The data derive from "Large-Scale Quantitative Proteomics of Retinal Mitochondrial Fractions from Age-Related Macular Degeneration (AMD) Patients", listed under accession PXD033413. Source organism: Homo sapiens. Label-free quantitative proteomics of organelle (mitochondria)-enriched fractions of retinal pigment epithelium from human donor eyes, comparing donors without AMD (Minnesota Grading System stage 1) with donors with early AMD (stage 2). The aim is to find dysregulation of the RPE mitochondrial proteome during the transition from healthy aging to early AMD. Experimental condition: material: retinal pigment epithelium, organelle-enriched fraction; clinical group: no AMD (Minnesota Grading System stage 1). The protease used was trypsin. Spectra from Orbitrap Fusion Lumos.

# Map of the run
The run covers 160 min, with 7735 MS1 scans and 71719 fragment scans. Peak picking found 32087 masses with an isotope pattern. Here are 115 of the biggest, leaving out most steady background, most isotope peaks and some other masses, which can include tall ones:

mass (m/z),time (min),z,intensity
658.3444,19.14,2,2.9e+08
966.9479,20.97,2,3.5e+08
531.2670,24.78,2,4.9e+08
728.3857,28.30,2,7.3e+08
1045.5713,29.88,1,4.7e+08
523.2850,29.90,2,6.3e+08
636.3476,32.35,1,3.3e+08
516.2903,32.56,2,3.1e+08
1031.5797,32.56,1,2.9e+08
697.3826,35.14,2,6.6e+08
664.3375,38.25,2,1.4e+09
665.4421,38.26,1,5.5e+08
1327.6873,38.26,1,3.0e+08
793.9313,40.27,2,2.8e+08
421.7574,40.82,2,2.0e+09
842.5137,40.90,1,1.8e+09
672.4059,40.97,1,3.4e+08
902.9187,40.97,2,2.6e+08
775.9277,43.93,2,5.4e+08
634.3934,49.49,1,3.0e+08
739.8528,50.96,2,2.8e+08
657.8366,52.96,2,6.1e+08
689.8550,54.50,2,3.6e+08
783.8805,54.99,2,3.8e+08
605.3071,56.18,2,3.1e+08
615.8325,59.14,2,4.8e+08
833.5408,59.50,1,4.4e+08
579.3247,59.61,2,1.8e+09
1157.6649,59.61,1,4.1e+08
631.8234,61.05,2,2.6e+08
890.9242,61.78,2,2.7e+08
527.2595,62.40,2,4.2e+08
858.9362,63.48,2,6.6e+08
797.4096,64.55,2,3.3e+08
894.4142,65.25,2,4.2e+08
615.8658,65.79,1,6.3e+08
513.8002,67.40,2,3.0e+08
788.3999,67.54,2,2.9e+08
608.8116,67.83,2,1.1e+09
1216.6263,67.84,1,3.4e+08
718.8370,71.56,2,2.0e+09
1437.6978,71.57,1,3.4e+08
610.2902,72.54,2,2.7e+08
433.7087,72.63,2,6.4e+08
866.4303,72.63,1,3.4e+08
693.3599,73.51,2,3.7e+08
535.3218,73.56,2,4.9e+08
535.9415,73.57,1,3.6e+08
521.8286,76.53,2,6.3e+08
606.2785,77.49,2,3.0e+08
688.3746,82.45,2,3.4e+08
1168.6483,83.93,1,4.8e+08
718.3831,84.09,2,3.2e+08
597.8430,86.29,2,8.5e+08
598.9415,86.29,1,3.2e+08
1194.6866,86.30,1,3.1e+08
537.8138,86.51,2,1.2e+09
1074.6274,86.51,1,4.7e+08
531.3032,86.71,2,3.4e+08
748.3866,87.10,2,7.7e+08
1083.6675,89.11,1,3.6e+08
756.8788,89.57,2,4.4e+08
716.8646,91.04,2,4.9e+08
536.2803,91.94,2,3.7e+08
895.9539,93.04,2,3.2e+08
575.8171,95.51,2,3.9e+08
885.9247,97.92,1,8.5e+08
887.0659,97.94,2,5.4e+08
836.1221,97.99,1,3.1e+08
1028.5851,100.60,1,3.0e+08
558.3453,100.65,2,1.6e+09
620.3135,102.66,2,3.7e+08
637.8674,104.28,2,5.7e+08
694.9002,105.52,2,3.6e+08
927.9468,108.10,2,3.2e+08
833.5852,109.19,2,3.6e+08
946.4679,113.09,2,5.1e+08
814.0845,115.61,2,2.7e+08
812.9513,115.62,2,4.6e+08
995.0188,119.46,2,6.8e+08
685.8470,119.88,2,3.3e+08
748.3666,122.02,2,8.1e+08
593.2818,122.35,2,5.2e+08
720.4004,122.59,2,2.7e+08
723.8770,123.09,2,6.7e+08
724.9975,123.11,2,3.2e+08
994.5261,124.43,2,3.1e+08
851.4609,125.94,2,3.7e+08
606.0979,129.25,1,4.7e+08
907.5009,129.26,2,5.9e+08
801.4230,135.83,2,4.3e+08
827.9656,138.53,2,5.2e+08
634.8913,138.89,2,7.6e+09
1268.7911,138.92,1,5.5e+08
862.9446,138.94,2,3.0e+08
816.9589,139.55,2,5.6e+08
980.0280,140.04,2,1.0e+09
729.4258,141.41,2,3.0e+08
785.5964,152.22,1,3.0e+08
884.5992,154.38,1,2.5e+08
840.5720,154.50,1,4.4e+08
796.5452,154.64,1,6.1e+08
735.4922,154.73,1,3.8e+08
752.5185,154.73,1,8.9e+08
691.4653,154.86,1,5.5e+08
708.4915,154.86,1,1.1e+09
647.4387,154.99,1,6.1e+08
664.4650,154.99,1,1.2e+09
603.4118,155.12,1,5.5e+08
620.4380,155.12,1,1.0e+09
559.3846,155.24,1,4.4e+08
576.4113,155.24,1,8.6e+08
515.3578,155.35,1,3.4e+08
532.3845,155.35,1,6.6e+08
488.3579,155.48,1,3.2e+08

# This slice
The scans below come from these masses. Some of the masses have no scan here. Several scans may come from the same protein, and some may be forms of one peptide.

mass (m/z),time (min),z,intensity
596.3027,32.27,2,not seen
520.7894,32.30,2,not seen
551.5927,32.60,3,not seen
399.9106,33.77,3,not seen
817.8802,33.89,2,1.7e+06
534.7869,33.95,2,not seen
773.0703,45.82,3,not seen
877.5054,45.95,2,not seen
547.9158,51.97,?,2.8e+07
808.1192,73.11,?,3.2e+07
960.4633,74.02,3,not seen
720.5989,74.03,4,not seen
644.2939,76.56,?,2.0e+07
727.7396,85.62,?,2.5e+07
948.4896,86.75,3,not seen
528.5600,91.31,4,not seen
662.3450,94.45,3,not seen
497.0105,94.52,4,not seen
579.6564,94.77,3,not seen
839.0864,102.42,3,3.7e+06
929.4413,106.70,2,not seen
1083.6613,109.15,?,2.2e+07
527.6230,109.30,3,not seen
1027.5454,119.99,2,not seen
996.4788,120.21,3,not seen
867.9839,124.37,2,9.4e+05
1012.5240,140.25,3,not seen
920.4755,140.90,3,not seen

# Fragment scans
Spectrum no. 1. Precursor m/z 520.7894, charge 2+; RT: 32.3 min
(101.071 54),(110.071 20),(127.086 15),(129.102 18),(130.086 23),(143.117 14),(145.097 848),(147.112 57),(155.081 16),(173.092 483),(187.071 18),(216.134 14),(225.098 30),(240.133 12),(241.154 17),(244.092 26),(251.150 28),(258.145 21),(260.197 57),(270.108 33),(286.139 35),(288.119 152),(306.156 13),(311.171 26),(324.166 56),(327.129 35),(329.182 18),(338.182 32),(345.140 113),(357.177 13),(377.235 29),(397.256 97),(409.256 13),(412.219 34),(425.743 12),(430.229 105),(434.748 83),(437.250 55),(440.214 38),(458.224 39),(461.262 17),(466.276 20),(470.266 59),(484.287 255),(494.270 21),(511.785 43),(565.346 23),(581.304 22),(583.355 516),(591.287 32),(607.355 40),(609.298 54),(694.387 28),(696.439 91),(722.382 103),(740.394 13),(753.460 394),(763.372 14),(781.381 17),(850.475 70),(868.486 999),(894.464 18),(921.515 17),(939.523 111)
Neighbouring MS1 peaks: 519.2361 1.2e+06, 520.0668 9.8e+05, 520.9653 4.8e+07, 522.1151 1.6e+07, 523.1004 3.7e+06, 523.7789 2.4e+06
Interpretation: TADGIVSHLK 0.99
Fragment annotation:
110.071 imm(H)
129.102 y1-H2O
130.086 y1-NH3
145.097 a2
147.112 y1
155.081 b2-H2O
173.092 b2
187.071 int. AD
225.098 int. SH
244.092 int. ADG
251.150 int. HL
260.197 y2
270.108 b3-H2O
286.139 int. DGI
288.119 b3
306.156 int. VSH-H2O
324.166 int. VSH
327.129 b4-H2O
338.182 int. SHL
345.140 b4
357.177 int. ADGI
377.235 y7²⁺
397.256 y3
425.743 y8-H2O²⁺
430.229 a5
434.748 y8²⁺
437.250 int. IVSH
440.214 b5-H2O
458.224 b5
461.262 y9-H2O²⁺
466.276 y4-H2O
470.266 y9²⁺
484.287 y4
511.785 prec-H2O²⁺
565.346 y5-H2O
583.355 y5
696.439 y6
753.460 y7
763.372 b8-H2O
781.381 b8
850.475 y8-H2O
868.486 y8
894.464 b9
921.515 y9-H2O
939.523 y9

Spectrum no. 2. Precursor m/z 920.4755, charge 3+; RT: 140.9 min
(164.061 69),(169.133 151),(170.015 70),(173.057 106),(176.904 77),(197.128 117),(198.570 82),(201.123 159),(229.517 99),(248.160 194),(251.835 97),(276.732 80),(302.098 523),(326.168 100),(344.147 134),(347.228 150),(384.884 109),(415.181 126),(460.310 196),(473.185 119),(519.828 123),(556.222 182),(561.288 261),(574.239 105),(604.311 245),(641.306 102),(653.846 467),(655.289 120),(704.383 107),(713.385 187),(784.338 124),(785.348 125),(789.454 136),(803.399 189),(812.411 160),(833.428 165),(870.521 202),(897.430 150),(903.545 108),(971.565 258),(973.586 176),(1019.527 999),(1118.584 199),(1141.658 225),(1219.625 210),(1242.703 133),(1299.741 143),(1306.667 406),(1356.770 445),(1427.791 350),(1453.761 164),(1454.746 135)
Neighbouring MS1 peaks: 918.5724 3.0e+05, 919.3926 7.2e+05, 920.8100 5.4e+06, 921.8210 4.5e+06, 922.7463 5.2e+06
Interpretation: VPTLLQHLASMDFSTVVSEEDLVTK 0.99
Fragment annotation:
169.133 a2
197.128 b2
201.123 int. TV
248.160 y2
347.228 y3
460.310 y4
653.846 b12²⁺
704.383 y6
789.454 b7
812.411 b15-H2O²⁺
833.428 y7
973.586 b9
1019.527 y9
1118.584 y10
1219.625 y11
1306.667 b12
1453.761 b13

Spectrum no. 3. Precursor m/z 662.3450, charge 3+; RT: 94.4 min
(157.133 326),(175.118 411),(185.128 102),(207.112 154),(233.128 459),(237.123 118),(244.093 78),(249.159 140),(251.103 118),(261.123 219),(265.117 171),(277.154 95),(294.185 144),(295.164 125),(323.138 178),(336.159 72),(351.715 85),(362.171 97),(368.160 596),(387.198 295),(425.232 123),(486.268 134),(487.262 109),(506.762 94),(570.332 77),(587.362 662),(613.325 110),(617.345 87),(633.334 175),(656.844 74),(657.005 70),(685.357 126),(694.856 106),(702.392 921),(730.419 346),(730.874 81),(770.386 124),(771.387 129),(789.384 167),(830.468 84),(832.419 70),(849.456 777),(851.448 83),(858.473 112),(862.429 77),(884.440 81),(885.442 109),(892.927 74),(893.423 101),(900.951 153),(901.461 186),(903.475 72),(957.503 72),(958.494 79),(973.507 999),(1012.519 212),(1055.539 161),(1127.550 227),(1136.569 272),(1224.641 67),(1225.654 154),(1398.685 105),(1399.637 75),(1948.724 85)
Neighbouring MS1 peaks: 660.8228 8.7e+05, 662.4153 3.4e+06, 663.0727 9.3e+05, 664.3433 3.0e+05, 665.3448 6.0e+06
Interpretation: ALERFLQDYFDGNLKR 0.99
Fragment annotation:
157.133 a2
175.118 y1
185.128 b2
244.093 int. QD
294.185 y5²⁺
425.232 y7²⁺
487.262 b8²⁺
506.762 y8²⁺
570.332 y5-NH3
587.362 y5
617.345 b5
685.357 y6-NH3
702.392 y6
730.419 b6
832.419 y7-NH3
849.456 y7
858.473 b7
900.951 y14²⁺
957.503 y15²⁺
973.507 b8
1012.519 y8
1127.550 y9
1136.569 b9
1398.685 b11

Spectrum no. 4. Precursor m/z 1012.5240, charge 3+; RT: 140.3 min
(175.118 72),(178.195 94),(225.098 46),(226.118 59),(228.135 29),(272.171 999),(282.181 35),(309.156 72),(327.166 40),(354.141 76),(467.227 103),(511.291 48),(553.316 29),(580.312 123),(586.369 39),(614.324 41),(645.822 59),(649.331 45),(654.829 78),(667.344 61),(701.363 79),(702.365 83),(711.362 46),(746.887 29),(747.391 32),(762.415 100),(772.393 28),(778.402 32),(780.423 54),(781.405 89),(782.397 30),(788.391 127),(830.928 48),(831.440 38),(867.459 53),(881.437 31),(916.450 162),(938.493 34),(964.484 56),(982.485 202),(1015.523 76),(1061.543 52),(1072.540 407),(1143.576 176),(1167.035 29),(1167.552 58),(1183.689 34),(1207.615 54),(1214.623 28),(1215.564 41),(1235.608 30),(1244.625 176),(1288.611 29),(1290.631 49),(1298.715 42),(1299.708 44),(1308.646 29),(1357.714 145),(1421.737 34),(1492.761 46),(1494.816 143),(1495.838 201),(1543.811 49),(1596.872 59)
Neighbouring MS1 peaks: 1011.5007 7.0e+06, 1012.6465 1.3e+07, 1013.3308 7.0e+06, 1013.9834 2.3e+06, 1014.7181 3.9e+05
Interpretation: SHEILSISDPQTLASVLTAGVQSSLNDPR 0.99
Fragment annotation:
175.118 y1
225.098 b2
226.118 int. PQ
228.135 int. VQ
272.171 y2
309.156 int. PQT-H2O
327.166 int. PQT
354.141 b3
467.227 b4
511.291 int. PQTLA
580.312 b5
614.324 y5
645.822 b12-H2O²⁺
649.331 b6-H2O
654.829 b12²⁺
667.344 b6
701.363 y6
702.365 b13-H2O²⁺
711.362 b13²⁺
746.887 b14²⁺
747.391 b14²⁺ iso1
762.415 b7-H2O
780.423 b7
781.405 b15-H2O²⁺
788.391 y7
830.928 b16-H2O²⁺
867.459 b8
916.450 y8
938.493 b18-NH3²⁺
964.484 b9-H2O
982.485 b9
1015.523 y9
1061.543 b10-H2O
1072.540 y10
1143.576 y11
1207.615 b11
1244.625 y12
1290.631 b12-H2O
1308.646 b12
1357.714 y13
1421.737 b13
1492.761 b14
1543.811 y15

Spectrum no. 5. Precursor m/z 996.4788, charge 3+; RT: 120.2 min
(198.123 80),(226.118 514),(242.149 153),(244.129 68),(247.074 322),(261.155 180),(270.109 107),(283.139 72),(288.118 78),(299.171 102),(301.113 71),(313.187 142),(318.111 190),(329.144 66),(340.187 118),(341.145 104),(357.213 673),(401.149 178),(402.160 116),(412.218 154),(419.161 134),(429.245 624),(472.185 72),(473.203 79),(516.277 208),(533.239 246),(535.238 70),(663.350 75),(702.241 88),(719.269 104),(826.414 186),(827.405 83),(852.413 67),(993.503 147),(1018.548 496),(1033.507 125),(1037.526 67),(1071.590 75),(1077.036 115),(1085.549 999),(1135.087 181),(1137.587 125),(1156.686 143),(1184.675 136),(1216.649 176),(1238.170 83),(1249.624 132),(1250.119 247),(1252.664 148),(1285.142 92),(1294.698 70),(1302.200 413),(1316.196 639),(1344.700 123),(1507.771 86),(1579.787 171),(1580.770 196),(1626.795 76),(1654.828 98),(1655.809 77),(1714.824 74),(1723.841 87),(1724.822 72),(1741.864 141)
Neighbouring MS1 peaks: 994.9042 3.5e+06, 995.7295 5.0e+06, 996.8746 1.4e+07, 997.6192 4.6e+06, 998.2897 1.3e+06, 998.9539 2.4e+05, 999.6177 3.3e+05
Interpretation: MDATANDVPSPYEVRGFPTIYFSPANK 0.99
Fragment annotation:
244.129 y2-NH3
247.074 b2
261.155 y2
270.109 int. DAT-H2O
283.139 int. PAN
288.118 int. DAT
301.113 int. AND
318.111 b3
329.144 int. NDV
401.149 b4-H2O
402.160 int. TAND
412.218 y4-NH3
419.161 b4
429.245 y4
472.185 b5-H2O
516.277 y5
663.350 y6
702.241 b7-NH3
719.269 b7
826.414 y7
993.503 y17²⁺
1077.036 y19-NH3²⁺
1085.549 y19²⁺
1135.087 y20²⁺
1137.587 y10
1249.624 y22²⁺
1250.119 y22²⁺ iso1
1285.142 y23²⁺

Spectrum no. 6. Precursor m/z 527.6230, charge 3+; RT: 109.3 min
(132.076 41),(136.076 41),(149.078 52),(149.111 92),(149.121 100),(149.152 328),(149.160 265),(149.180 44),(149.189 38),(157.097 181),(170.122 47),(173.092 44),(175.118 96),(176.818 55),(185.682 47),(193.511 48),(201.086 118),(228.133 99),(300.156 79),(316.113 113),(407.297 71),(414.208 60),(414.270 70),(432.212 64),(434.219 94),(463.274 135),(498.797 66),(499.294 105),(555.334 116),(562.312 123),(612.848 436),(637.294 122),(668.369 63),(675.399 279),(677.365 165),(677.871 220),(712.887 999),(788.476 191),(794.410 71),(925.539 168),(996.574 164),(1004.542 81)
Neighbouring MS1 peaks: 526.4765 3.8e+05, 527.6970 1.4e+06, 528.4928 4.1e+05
Interpretation: GVAEDIAHILKQMR 0.99
Fragment annotation:
157.097 b2
173.092 int. AE-CO
175.118 y1
201.086 int. AE
228.133 b3
300.156 int. VAE
316.113 int. AED
434.219 y3
463.274 y7²⁺
498.797 y8²⁺
555.334 y9²⁺
562.312 y4
612.848 y10²⁺
668.369 y11-H2O²⁺
675.399 y5
677.365 y11²⁺
677.871 y11²⁺ iso1
712.887 y12²⁺
788.476 y6
925.539 y7
996.574 y8

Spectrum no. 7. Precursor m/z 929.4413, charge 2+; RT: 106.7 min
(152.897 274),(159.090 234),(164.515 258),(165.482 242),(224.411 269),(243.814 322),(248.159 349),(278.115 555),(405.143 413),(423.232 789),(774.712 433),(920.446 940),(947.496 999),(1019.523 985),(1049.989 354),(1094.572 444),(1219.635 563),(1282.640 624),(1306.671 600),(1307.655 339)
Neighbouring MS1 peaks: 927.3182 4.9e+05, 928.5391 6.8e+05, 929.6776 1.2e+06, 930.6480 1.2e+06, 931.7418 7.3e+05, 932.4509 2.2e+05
Relative to scan 2, this peptide measures about 901.54 Da lighter. Recurring here: that scan's y2, y9 and y11.
Interpretation: ASMDFSTVVSEEDLVTK 0.90
Fragment annotation:
248.159 y2
405.143 b4
920.446 y8
1019.523 y9
1219.635 y11
1306.671 y12

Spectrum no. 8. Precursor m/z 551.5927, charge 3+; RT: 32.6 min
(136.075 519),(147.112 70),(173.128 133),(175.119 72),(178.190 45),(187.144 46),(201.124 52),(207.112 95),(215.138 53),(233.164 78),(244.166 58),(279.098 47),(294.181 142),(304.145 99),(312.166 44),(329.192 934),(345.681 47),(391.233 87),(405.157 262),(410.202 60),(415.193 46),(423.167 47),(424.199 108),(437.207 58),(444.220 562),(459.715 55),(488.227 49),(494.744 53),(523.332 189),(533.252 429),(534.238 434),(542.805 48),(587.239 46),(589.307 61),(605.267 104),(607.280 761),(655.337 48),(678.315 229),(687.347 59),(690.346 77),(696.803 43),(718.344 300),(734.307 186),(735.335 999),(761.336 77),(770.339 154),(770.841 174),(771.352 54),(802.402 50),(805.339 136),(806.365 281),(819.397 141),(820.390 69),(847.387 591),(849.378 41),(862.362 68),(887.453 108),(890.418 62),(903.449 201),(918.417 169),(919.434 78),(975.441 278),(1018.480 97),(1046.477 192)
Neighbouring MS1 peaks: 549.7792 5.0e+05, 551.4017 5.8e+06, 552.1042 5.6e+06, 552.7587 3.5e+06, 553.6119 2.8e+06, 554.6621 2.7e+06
Interpretation: IFRDGEEAGAYDGPR 0.99
Fragment annotation:
136.075 imm(Y)
175.119 y1
233.164 a2
279.098 int. YD
304.145 y5²⁺
312.166 y3-NH3
329.192 y3
415.193 b7-H2O²⁺
424.199 b7²⁺
444.220 y4
459.715 b8²⁺
488.227 b9²⁺
589.307 b5
605.267 b11²⁺
607.280 y5
678.315 y6
690.346 a6
696.803 y13²⁺
718.344 b6
735.335 y7
761.336 y14-H2O²⁺
770.339 y14²⁺
770.841 y14²⁺ iso1
806.365 y8
819.397 a7
847.387 b7
918.417 b8
975.441 b9
1018.480 a10
1046.477 b10

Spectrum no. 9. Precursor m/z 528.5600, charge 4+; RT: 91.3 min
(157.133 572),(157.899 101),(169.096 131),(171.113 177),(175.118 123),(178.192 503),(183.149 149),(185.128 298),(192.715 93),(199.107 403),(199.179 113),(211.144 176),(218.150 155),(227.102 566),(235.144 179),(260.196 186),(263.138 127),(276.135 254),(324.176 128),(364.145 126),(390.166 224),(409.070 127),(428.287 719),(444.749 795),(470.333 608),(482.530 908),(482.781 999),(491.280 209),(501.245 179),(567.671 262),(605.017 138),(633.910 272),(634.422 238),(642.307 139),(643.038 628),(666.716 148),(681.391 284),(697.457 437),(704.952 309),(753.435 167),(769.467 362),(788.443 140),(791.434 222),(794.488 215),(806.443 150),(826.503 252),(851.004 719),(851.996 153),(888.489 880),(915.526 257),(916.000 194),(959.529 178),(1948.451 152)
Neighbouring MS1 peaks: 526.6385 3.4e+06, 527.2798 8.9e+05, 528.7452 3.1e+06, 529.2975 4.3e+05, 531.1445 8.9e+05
Interpretation: LAPEYEAAATRLKGIVPLAK 0.99
Fragment annotation:
157.133 a2
185.128 b2
218.150 y2
390.166 int. PEY
428.287 y4
482.530 y18⁴⁺
482.781 y18⁴⁺ iso1
567.671 y16³⁺
633.910 y12²⁺
643.038 y18³⁺
666.716 y19³⁺
697.457 y7
704.952 y14²⁺
769.467 y15²⁺
851.004 y16²⁺
915.526 y17²⁺

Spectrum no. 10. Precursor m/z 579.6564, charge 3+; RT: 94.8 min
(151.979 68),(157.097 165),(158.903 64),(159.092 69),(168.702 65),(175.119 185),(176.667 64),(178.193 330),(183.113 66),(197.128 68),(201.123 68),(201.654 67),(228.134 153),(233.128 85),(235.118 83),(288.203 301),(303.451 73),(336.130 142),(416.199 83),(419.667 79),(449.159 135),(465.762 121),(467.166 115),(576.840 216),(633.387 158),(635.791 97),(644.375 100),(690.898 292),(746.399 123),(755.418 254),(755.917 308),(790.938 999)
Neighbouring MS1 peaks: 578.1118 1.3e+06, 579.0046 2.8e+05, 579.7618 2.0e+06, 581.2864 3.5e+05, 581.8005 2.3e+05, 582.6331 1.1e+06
Against scan 6, this peptide measures about 156.10 Da heavier. The peaks in common include scan 6's b2, b3 and y1. Shifted by that mass, divided by the ion's charge: scan 6's y8²⁺ to 576.840 (y9²⁺ here), y9²⁺ to 633.387 (y10²⁺ here), y10²⁺ to 690.898 (y11²⁺ here), y11²⁺ to 755.418 (y12²⁺ here), y12²⁺ to 790.938 (y13²⁺ here).
Interpretation: GVAEDIAHILKQMRR 0.90
Fragment annotation:
157.097 b2
175.119 y1
228.134 b3
576.840 y9²⁺
633.387 y10²⁺
690.898 y11²⁺
755.418 y12²⁺
755.917 y12²⁺ iso1
790.938 y13²⁺

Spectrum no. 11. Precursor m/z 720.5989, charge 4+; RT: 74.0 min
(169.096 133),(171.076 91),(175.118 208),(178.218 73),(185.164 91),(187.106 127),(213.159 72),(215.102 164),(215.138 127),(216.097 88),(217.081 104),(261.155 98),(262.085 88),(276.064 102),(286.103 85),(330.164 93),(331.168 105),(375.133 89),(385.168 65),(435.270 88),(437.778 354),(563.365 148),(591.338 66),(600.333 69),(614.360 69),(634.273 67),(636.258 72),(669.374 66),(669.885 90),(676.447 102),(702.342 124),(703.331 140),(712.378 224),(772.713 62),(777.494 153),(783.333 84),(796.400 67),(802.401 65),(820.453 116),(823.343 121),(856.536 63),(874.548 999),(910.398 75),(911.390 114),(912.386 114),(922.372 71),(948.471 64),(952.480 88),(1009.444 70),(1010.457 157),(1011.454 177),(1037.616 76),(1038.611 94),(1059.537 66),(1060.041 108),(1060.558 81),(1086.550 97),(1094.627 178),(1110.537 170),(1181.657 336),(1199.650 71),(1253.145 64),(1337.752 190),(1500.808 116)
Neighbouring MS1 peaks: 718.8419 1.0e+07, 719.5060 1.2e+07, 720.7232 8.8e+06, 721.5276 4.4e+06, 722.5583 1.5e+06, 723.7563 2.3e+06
Interpretation: VDC[Carbamidomethyl]TANTNTC[Carbamidomethyl]NKYGVSGYPTLKIFR 0.99
Fragment annotation:
175.118 y1
187.106 a2
215.102 b2
215.138 int. TL
216.097 int. NT
262.085 int. C[Carbamidomethyl]T
276.064 int. DC[Carbamidomethyl]
375.133 b3
435.270 y3
437.778 y7²⁺
563.365 y4
591.338 y10²⁺
669.374 y12²⁺
676.447 y5
777.494 y6
856.536 y7-H2O
874.548 y7
1037.616 y8
1038.611 y8 iso1
1059.537 y18²⁺
1060.041 y18²⁺ iso1
1094.627 y9
1181.657 y10
1253.145 y22²⁺
1337.752 y12
1500.808 y13

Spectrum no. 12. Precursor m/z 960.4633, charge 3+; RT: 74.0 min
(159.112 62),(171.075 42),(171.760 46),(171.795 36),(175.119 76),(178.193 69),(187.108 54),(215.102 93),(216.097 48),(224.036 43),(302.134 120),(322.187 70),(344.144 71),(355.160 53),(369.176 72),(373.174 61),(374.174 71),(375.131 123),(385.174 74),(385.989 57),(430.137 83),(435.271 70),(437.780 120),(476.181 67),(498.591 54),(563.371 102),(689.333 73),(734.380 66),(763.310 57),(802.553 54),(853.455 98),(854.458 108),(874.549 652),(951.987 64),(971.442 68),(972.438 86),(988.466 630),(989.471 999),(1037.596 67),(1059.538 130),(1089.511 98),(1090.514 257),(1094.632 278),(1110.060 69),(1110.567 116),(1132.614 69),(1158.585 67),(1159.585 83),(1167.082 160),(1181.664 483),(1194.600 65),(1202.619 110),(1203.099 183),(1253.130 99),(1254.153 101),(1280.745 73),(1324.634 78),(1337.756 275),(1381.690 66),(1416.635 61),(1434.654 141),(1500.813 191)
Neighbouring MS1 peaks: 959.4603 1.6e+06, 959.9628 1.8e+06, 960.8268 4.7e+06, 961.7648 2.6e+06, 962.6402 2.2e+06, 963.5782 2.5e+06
Same neutral mass as scan 11, in a different charge state and at about the same time. The peaks in common include that scan's y7²⁺, y8, y9, y10, y12, y13, y18²⁺ and y22²⁺.
Interpretation: VDC[Carbamidomethyl]TANTNTC[Carbamidomethyl]NKYGVSGYPTLKIFR 0.99
Fragment annotation:
175.119 y1
187.108 a2
215.102 b2
216.097 int. NT
322.187 y2
375.131 b3
435.271 y3
437.780 y7²⁺
476.181 b4
563.371 y4
763.310 b13-NH3²⁺
874.549 y7
951.987 y16²⁺
1037.596 y8
1059.538 y18²⁺
1094.632 y9
1110.060 y19²⁺
1110.567 y19²⁺ iso1
1158.585 y20-NH3²⁺
1167.082 y20²⁺
1181.664 y10
1202.619 y21²⁺
1253.130 y22²⁺
1280.745 y11
1324.634 y23-NH3²⁺
1337.756 y12
1500.813 y13
Further peaks fit a co-eluting peptide: SVDALDDLTPPSTAESGSR, charge 2, m/z 959.45; its peaks: b3 302.134, b4 373.174, y10 988.466, y11 1089.511

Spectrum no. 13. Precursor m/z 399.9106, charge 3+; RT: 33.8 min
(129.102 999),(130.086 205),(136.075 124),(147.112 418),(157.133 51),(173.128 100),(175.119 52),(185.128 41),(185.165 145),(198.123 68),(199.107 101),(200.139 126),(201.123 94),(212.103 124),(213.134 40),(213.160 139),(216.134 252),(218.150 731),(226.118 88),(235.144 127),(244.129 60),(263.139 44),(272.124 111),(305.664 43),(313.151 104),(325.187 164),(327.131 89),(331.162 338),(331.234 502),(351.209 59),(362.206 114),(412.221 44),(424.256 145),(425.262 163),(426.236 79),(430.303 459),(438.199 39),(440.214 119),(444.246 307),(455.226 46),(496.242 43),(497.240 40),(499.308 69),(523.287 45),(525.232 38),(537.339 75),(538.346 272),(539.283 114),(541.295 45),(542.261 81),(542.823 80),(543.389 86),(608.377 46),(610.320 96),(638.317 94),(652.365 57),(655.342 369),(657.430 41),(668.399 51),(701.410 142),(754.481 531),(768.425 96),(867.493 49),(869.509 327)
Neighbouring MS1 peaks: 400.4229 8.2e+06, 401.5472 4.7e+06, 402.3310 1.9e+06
Interpretation: LSKDPNIVIAK 0.99
Fragment annotation:
129.102 y1-H2O
130.086 y1-NH3
147.112 y1
157.133 int. IA-CO
173.128 a2
185.128 int. IA
185.165 int. IV-CO
198.123 int. SK-H2O
200.139 y2-H2O
201.123 b2
212.103 int. PN
213.160 int. IV
216.134 int. SK
218.150 y2
244.129 int. KD
313.151 int. SKD-H2O
325.187 int. PNI
327.131 int. DPN
331.162 int. SKD
331.234 y3
424.256 int. PNIV
426.236 b4-H2O
430.303 y4
440.214 int. DPNI
444.246 b4
455.226 int. KDPN
499.308 y9²⁺
523.287 b5-H2O
537.339 int. PNIVI
541.295 b5
542.823 y10²⁺
543.389 y5
608.377 int. PNIVIA
638.317 b6-NH3
655.342 b6
657.430 y6
754.481 y7
768.425 b7
867.493 b8
869.509 y8

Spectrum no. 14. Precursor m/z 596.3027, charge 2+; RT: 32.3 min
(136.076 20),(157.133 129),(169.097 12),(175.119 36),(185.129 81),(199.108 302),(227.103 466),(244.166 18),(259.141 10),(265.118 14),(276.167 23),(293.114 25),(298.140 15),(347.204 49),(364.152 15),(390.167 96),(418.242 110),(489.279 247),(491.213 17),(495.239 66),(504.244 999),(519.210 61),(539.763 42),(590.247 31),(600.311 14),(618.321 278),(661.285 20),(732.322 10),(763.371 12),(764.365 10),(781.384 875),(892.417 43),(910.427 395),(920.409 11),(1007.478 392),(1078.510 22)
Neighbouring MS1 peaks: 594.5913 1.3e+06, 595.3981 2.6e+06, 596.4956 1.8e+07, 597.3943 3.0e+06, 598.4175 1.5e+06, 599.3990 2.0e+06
Interpretation: LAPEYEAAATR 0.99
Fragment annotation:
136.076 imm(Y)
157.133 a2
169.097 int. AP
175.119 y1
185.129 b2
199.108 int. PE-CO
227.103 int. PE
259.141 y2-NH3
265.118 int. EY-CO
276.167 y2
293.114 int. EY
298.140 int. APE
347.204 y3
364.152 int. YEA
390.167 int. PEY
418.242 y4
489.279 y5
495.239 y9-H2O²⁺
504.244 y9²⁺
519.210 int. PEYE
539.763 y10²⁺
590.247 int. PEYEA
600.311 y6-H2O
618.321 y6
661.285 int. PEYEAA
763.371 y7-H2O
764.365 y7-NH3
781.384 y7
892.417 y8-H2O
910.427 y8
1007.478 y9
1078.510 y10

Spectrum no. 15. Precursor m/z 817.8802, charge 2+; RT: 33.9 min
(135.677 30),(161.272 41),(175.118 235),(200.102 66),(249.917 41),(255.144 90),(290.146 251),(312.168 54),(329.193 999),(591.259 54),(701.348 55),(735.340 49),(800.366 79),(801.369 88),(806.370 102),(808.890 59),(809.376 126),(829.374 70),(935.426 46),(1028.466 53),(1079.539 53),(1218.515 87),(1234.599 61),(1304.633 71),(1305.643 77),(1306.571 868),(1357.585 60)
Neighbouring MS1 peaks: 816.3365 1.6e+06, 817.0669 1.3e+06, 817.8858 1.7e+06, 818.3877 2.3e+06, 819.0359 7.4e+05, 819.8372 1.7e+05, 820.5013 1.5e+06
Compared with scan 8, the neutral mass is about 18.01 Da lighter. Recurring here: that scan's y1, y3, y7 and y8. Moved by the same mass: scan 8's b7 to 829.374, b10 to 1028.466.
Interpretation: IFRD[Dehydrated]GEEAGAYDGPR 0.75 or IFRDGE[Dehydrated]EAGAYDGPR 0.10 or none of these 0.15
Fragment annotation, taking the likeliest candidate:
175.118 y1
200.102 int. AGA
255.144 y2-NH3
312.168 y3-NH3
329.193 y3
735.340 y7
806.370 y8
808.890 prec-H2O²⁺
809.376 prec-NH3²⁺
829.374 b7
935.426 y9
1028.466 b10
1218.515 y12
1306.571 b12
1357.585 y13-NH3

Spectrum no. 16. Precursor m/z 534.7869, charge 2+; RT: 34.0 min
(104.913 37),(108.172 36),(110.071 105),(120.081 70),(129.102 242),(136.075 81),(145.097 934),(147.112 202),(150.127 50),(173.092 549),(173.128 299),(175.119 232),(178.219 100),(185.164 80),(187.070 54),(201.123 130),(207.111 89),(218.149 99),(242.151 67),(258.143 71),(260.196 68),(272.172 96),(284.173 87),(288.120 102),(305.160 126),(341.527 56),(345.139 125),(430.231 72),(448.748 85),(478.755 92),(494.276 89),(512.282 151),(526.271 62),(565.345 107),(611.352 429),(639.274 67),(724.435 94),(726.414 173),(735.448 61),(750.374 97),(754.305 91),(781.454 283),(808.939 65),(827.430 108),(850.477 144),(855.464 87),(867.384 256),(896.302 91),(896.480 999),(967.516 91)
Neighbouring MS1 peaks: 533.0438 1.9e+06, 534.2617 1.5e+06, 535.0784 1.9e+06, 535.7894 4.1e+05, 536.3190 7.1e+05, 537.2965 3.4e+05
Relative to scan 1, this peptide measures about 27.99 Da heavier. Shared peaks include that scan's b2, b3, b4, y1 and y2. Moved by the same mass: scan 1's y4 to 512.282, y5 to 611.352, y6 to 724.435, y7 to 781.454, y8 to 896.480.
Interpretation: TADGIVS[Formyl]HLK 0.90
Fragment annotation:
110.071 imm(H)
129.102 y1-H2O
145.097 a2
147.112 y1
173.092 b2
187.070 int. AD
260.196 y2
288.120 b3
345.139 b4
448.748 y8²⁺
494.276 y4-H2O
512.282 y4
526.271 prec-NH3²⁺
611.352 y5
724.435 y6
781.454 y7
896.480 y8
967.516 y9

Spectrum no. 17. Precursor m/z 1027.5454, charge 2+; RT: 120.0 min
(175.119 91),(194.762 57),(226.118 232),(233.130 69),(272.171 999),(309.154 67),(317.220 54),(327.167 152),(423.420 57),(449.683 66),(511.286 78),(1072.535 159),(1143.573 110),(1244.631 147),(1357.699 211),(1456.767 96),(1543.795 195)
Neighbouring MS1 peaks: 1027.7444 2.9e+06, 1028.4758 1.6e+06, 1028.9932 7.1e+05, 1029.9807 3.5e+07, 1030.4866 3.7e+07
Relative to scan 4, the neutral mass is about 981.47 Da lighter. Shared peaks include that scan's y1, y2, y10, y11, y12, y13 and y15. Shifted by that mass: scan 4's b12 to 327.167 (b3 here), b14 to 511.286 (b5 here).
Interpretation: PQTLASVLTAGVQSSLNDPR 0.99
Fragment annotation:
175.119 y1
226.118 b2
272.171 y2
309.154 b3-H2O
327.167 b3
511.286 b5
1072.535 y10
1143.573 y11
1244.631 y12
1357.699 y13
1456.767 y14
1543.795 y15

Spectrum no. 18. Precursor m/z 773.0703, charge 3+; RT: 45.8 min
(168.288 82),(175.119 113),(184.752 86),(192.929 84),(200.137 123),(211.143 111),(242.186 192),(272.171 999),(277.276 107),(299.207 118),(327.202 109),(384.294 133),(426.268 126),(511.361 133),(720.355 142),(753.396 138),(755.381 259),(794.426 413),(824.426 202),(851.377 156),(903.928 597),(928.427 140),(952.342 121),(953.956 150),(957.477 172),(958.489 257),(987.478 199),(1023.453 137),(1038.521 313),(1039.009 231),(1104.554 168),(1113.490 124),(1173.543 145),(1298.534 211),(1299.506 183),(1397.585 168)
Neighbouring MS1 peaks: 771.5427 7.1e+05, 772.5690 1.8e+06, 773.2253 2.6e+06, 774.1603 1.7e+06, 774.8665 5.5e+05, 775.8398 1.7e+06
Interpretation: LKGIVPLAKVDC[Carbamidomethyl]TANTNTC[Carbamidomethyl]NK 0.90
Fragment annotation:
242.186 b2
299.207 b3
511.361 b5
851.377 y7
903.928 y16²⁺
1023.453 y9
1038.521 y19²⁺
1298.534 y11
1397.585 y12

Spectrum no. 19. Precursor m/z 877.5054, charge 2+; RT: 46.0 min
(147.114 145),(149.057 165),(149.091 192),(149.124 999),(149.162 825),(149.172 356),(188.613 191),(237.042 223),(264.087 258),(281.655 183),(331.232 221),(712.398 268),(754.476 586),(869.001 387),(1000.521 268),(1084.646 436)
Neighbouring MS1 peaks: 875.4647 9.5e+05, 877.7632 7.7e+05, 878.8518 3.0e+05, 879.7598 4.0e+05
Relative to scan 13, the neutral mass is about 556.29 Da heavier. Shared peaks include scan 13's y1, y3 and y7. Moved by the same mass: scan 13's b4 to 1000.521 (b9 here).
Interpretation: ELGEKLSKDPNIVIAK 0.90
Fragment annotation:
147.114 y1
331.232 y3
712.398 b13²⁺
754.476 y7
869.001 prec-NH3²⁺
1000.521 b9
1084.646 y10

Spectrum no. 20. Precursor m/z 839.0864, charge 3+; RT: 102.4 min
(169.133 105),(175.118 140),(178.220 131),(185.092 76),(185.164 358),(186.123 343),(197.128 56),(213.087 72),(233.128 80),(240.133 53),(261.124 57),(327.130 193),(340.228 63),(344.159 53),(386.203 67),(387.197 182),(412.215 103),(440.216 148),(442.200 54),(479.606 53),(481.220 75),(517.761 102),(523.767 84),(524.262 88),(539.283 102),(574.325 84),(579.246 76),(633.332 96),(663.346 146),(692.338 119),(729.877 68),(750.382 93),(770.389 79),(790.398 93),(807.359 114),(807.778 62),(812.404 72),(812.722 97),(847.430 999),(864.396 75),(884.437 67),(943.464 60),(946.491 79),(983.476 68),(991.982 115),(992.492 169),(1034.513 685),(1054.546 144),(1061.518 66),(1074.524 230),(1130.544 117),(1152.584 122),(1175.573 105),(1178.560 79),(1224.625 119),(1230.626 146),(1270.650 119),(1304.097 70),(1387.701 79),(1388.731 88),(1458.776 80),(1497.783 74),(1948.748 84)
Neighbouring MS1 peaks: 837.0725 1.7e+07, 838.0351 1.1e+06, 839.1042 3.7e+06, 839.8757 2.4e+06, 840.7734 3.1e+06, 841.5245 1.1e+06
Interpretation: DPNIVIAKMDATANDVPSPYEVR 0.99
Fragment annotation:
175.118 y1
185.092 a2
213.087 b2
327.130 b3
386.203 y3-NH3
440.216 b4
539.283 b5
663.346 y5
750.382 y6
847.430 y7
946.491 y8
1061.518 y9
1175.573 y10

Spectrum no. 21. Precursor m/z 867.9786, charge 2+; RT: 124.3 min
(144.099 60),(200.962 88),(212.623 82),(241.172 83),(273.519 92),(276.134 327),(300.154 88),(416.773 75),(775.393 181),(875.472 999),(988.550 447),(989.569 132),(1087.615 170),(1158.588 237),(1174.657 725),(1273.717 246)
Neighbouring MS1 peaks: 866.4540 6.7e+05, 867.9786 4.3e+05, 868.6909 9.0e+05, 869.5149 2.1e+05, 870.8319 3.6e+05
Interpretation: SVFQVSVLPGNVGYLR 0.90
Fragment annotation:
276.134 int. FQ
875.472 y8
988.550 y9
1087.615 y10
1174.657 y11
1273.717 y12

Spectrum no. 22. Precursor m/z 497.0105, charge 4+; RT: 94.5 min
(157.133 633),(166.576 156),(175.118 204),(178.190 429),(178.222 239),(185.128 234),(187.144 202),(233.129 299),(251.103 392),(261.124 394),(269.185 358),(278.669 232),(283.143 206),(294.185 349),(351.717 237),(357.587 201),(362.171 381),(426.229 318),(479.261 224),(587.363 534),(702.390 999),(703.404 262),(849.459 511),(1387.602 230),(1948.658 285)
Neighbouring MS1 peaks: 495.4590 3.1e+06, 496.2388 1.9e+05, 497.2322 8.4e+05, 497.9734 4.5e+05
The same neutral mass as scan 3, in a different charge state and at about the same time. Shared peaks include scan 3's b2, y1, y5, y5²⁺, y6 and y7.
Interpretation: ALERFLQDYFDGNLKR 0.90
Fragment annotation:
157.133 a2
175.118 y1
185.128 b2
294.185 y5²⁺
587.363 y5
702.390 y6
849.459 y7

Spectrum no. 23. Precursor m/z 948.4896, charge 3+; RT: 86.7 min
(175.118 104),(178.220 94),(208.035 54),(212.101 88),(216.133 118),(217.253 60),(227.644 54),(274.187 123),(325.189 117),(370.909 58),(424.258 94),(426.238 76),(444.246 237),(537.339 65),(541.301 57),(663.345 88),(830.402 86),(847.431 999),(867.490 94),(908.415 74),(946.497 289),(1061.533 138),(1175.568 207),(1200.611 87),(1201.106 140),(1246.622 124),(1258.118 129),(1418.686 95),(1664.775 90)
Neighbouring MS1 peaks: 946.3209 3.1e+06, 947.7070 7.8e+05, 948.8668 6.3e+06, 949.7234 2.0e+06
Compared with scan 20, this peptide measures about 328.21 Da heavier. Recurring here: scan 20's y1, y5, y7, y8, y9 and y10. Moved by the same mass: that scan's b2 to 541.301 (b5 here), b5 to 867.490 (b8 here).
Interpretation: LSKDPNIVIAKMDATANDVPSPYEVR 0.99
Fragment annotation:
175.118 y1
212.101 int. PN
216.133 int. SK
274.187 y2
325.189 int. PNI
424.258 int. PNIV
426.238 b4-H2O
444.246 b4
537.339 int. PNIVI
541.301 b5
663.345 y5
830.402 y7-NH3
847.431 y7
867.490 b8
946.497 y8
1061.533 y9
1175.568 y10
1200.611 y22²⁺
1201.106 y22²⁺ iso1
1246.622 y11
1258.118 y23²⁺
1418.686 y13
1664.775 y15

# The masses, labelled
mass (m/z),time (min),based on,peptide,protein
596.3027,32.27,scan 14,LAPEYEAAATR,PDIA3
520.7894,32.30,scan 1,TADGIVSHLK,PDIA3
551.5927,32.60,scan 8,IFRDGEEAGAYDGPR,PDIA3
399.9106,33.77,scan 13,LSKDPNIVIAK,PDIA3
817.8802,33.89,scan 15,IFRD[Dehydrated]GEEAGAYDGPR (site uncertain),PDIA3
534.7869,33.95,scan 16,TADGIVS[Formyl]HLK,PDIA3
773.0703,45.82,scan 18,LKGIVPLAKVDC[Carbamidomethyl]TANTNTC[Carbamidomethyl]NK,PDIA3
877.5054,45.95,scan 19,ELGEKLSKDPNIVIAK,PDIA3
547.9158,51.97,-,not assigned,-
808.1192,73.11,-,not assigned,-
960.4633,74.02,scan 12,VDC[Carbamidomethyl]TANTNTC[Carbamidomethyl]NKYGVSGYPTLKIFR,PDIA3
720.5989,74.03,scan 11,VDC[Carbamidomethyl]TANTNTC[Carbamidomethyl]NKYGVSGYPTLKIFR,PDIA3
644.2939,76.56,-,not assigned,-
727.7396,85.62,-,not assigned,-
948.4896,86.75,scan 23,LSKDPNIVIAKMDATANDVPSPYEVR,PDIA3
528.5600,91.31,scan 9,LAPEYEAAATRLKGIVPLAK,PDIA3
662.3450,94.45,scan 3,ALERFLQDYFDGNLKR,PDIA3
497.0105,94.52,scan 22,ALERFLQDYFDGNLKR,PDIA3
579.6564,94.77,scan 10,GVAEDIAHILKQMRR,RBP3
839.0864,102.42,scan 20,DPNIVIAKMDATANDVPSPYEVR,PDIA3
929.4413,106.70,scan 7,ASMDFSTVVSEEDLVTK,RBP3
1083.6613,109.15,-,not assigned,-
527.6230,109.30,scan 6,GVAEDIAHILKQMR,RBP3
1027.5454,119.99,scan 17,PQTLASVLTAGVQSSLNDPR,RBP3
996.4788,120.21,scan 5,MDATANDVPSPYEVRGFPTIYFSPANK,PDIA3
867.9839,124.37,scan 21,SVFQVSVLPGNVGYLR,RBP3
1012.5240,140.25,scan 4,SHEILSISDPQTLASVLTAGVQSSLNDPR,RBP3
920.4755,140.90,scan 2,VPTLLQHLASMDFSTVVSEEDLVTK,RBP3

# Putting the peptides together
- Scans 1, 3, 5, 8, 9, 11, 12, 13, 14, 15, 16, 18, 19, 20, 22 and 23: 12 peptides of Protein disulfide-isomerase A3 (PDIA3, P30101). These scans cover residues 63-129, 348-363 and 418-460 of its 505 residues.
- Scans 2, 4, 6, 7, 10, 17 and 21: 7 peptides of Retinol-binding protein 3 (RBP3, P10745). These scans cover residues 58-86, 237-251, 347-371 and 428-443 of its 1247 residues.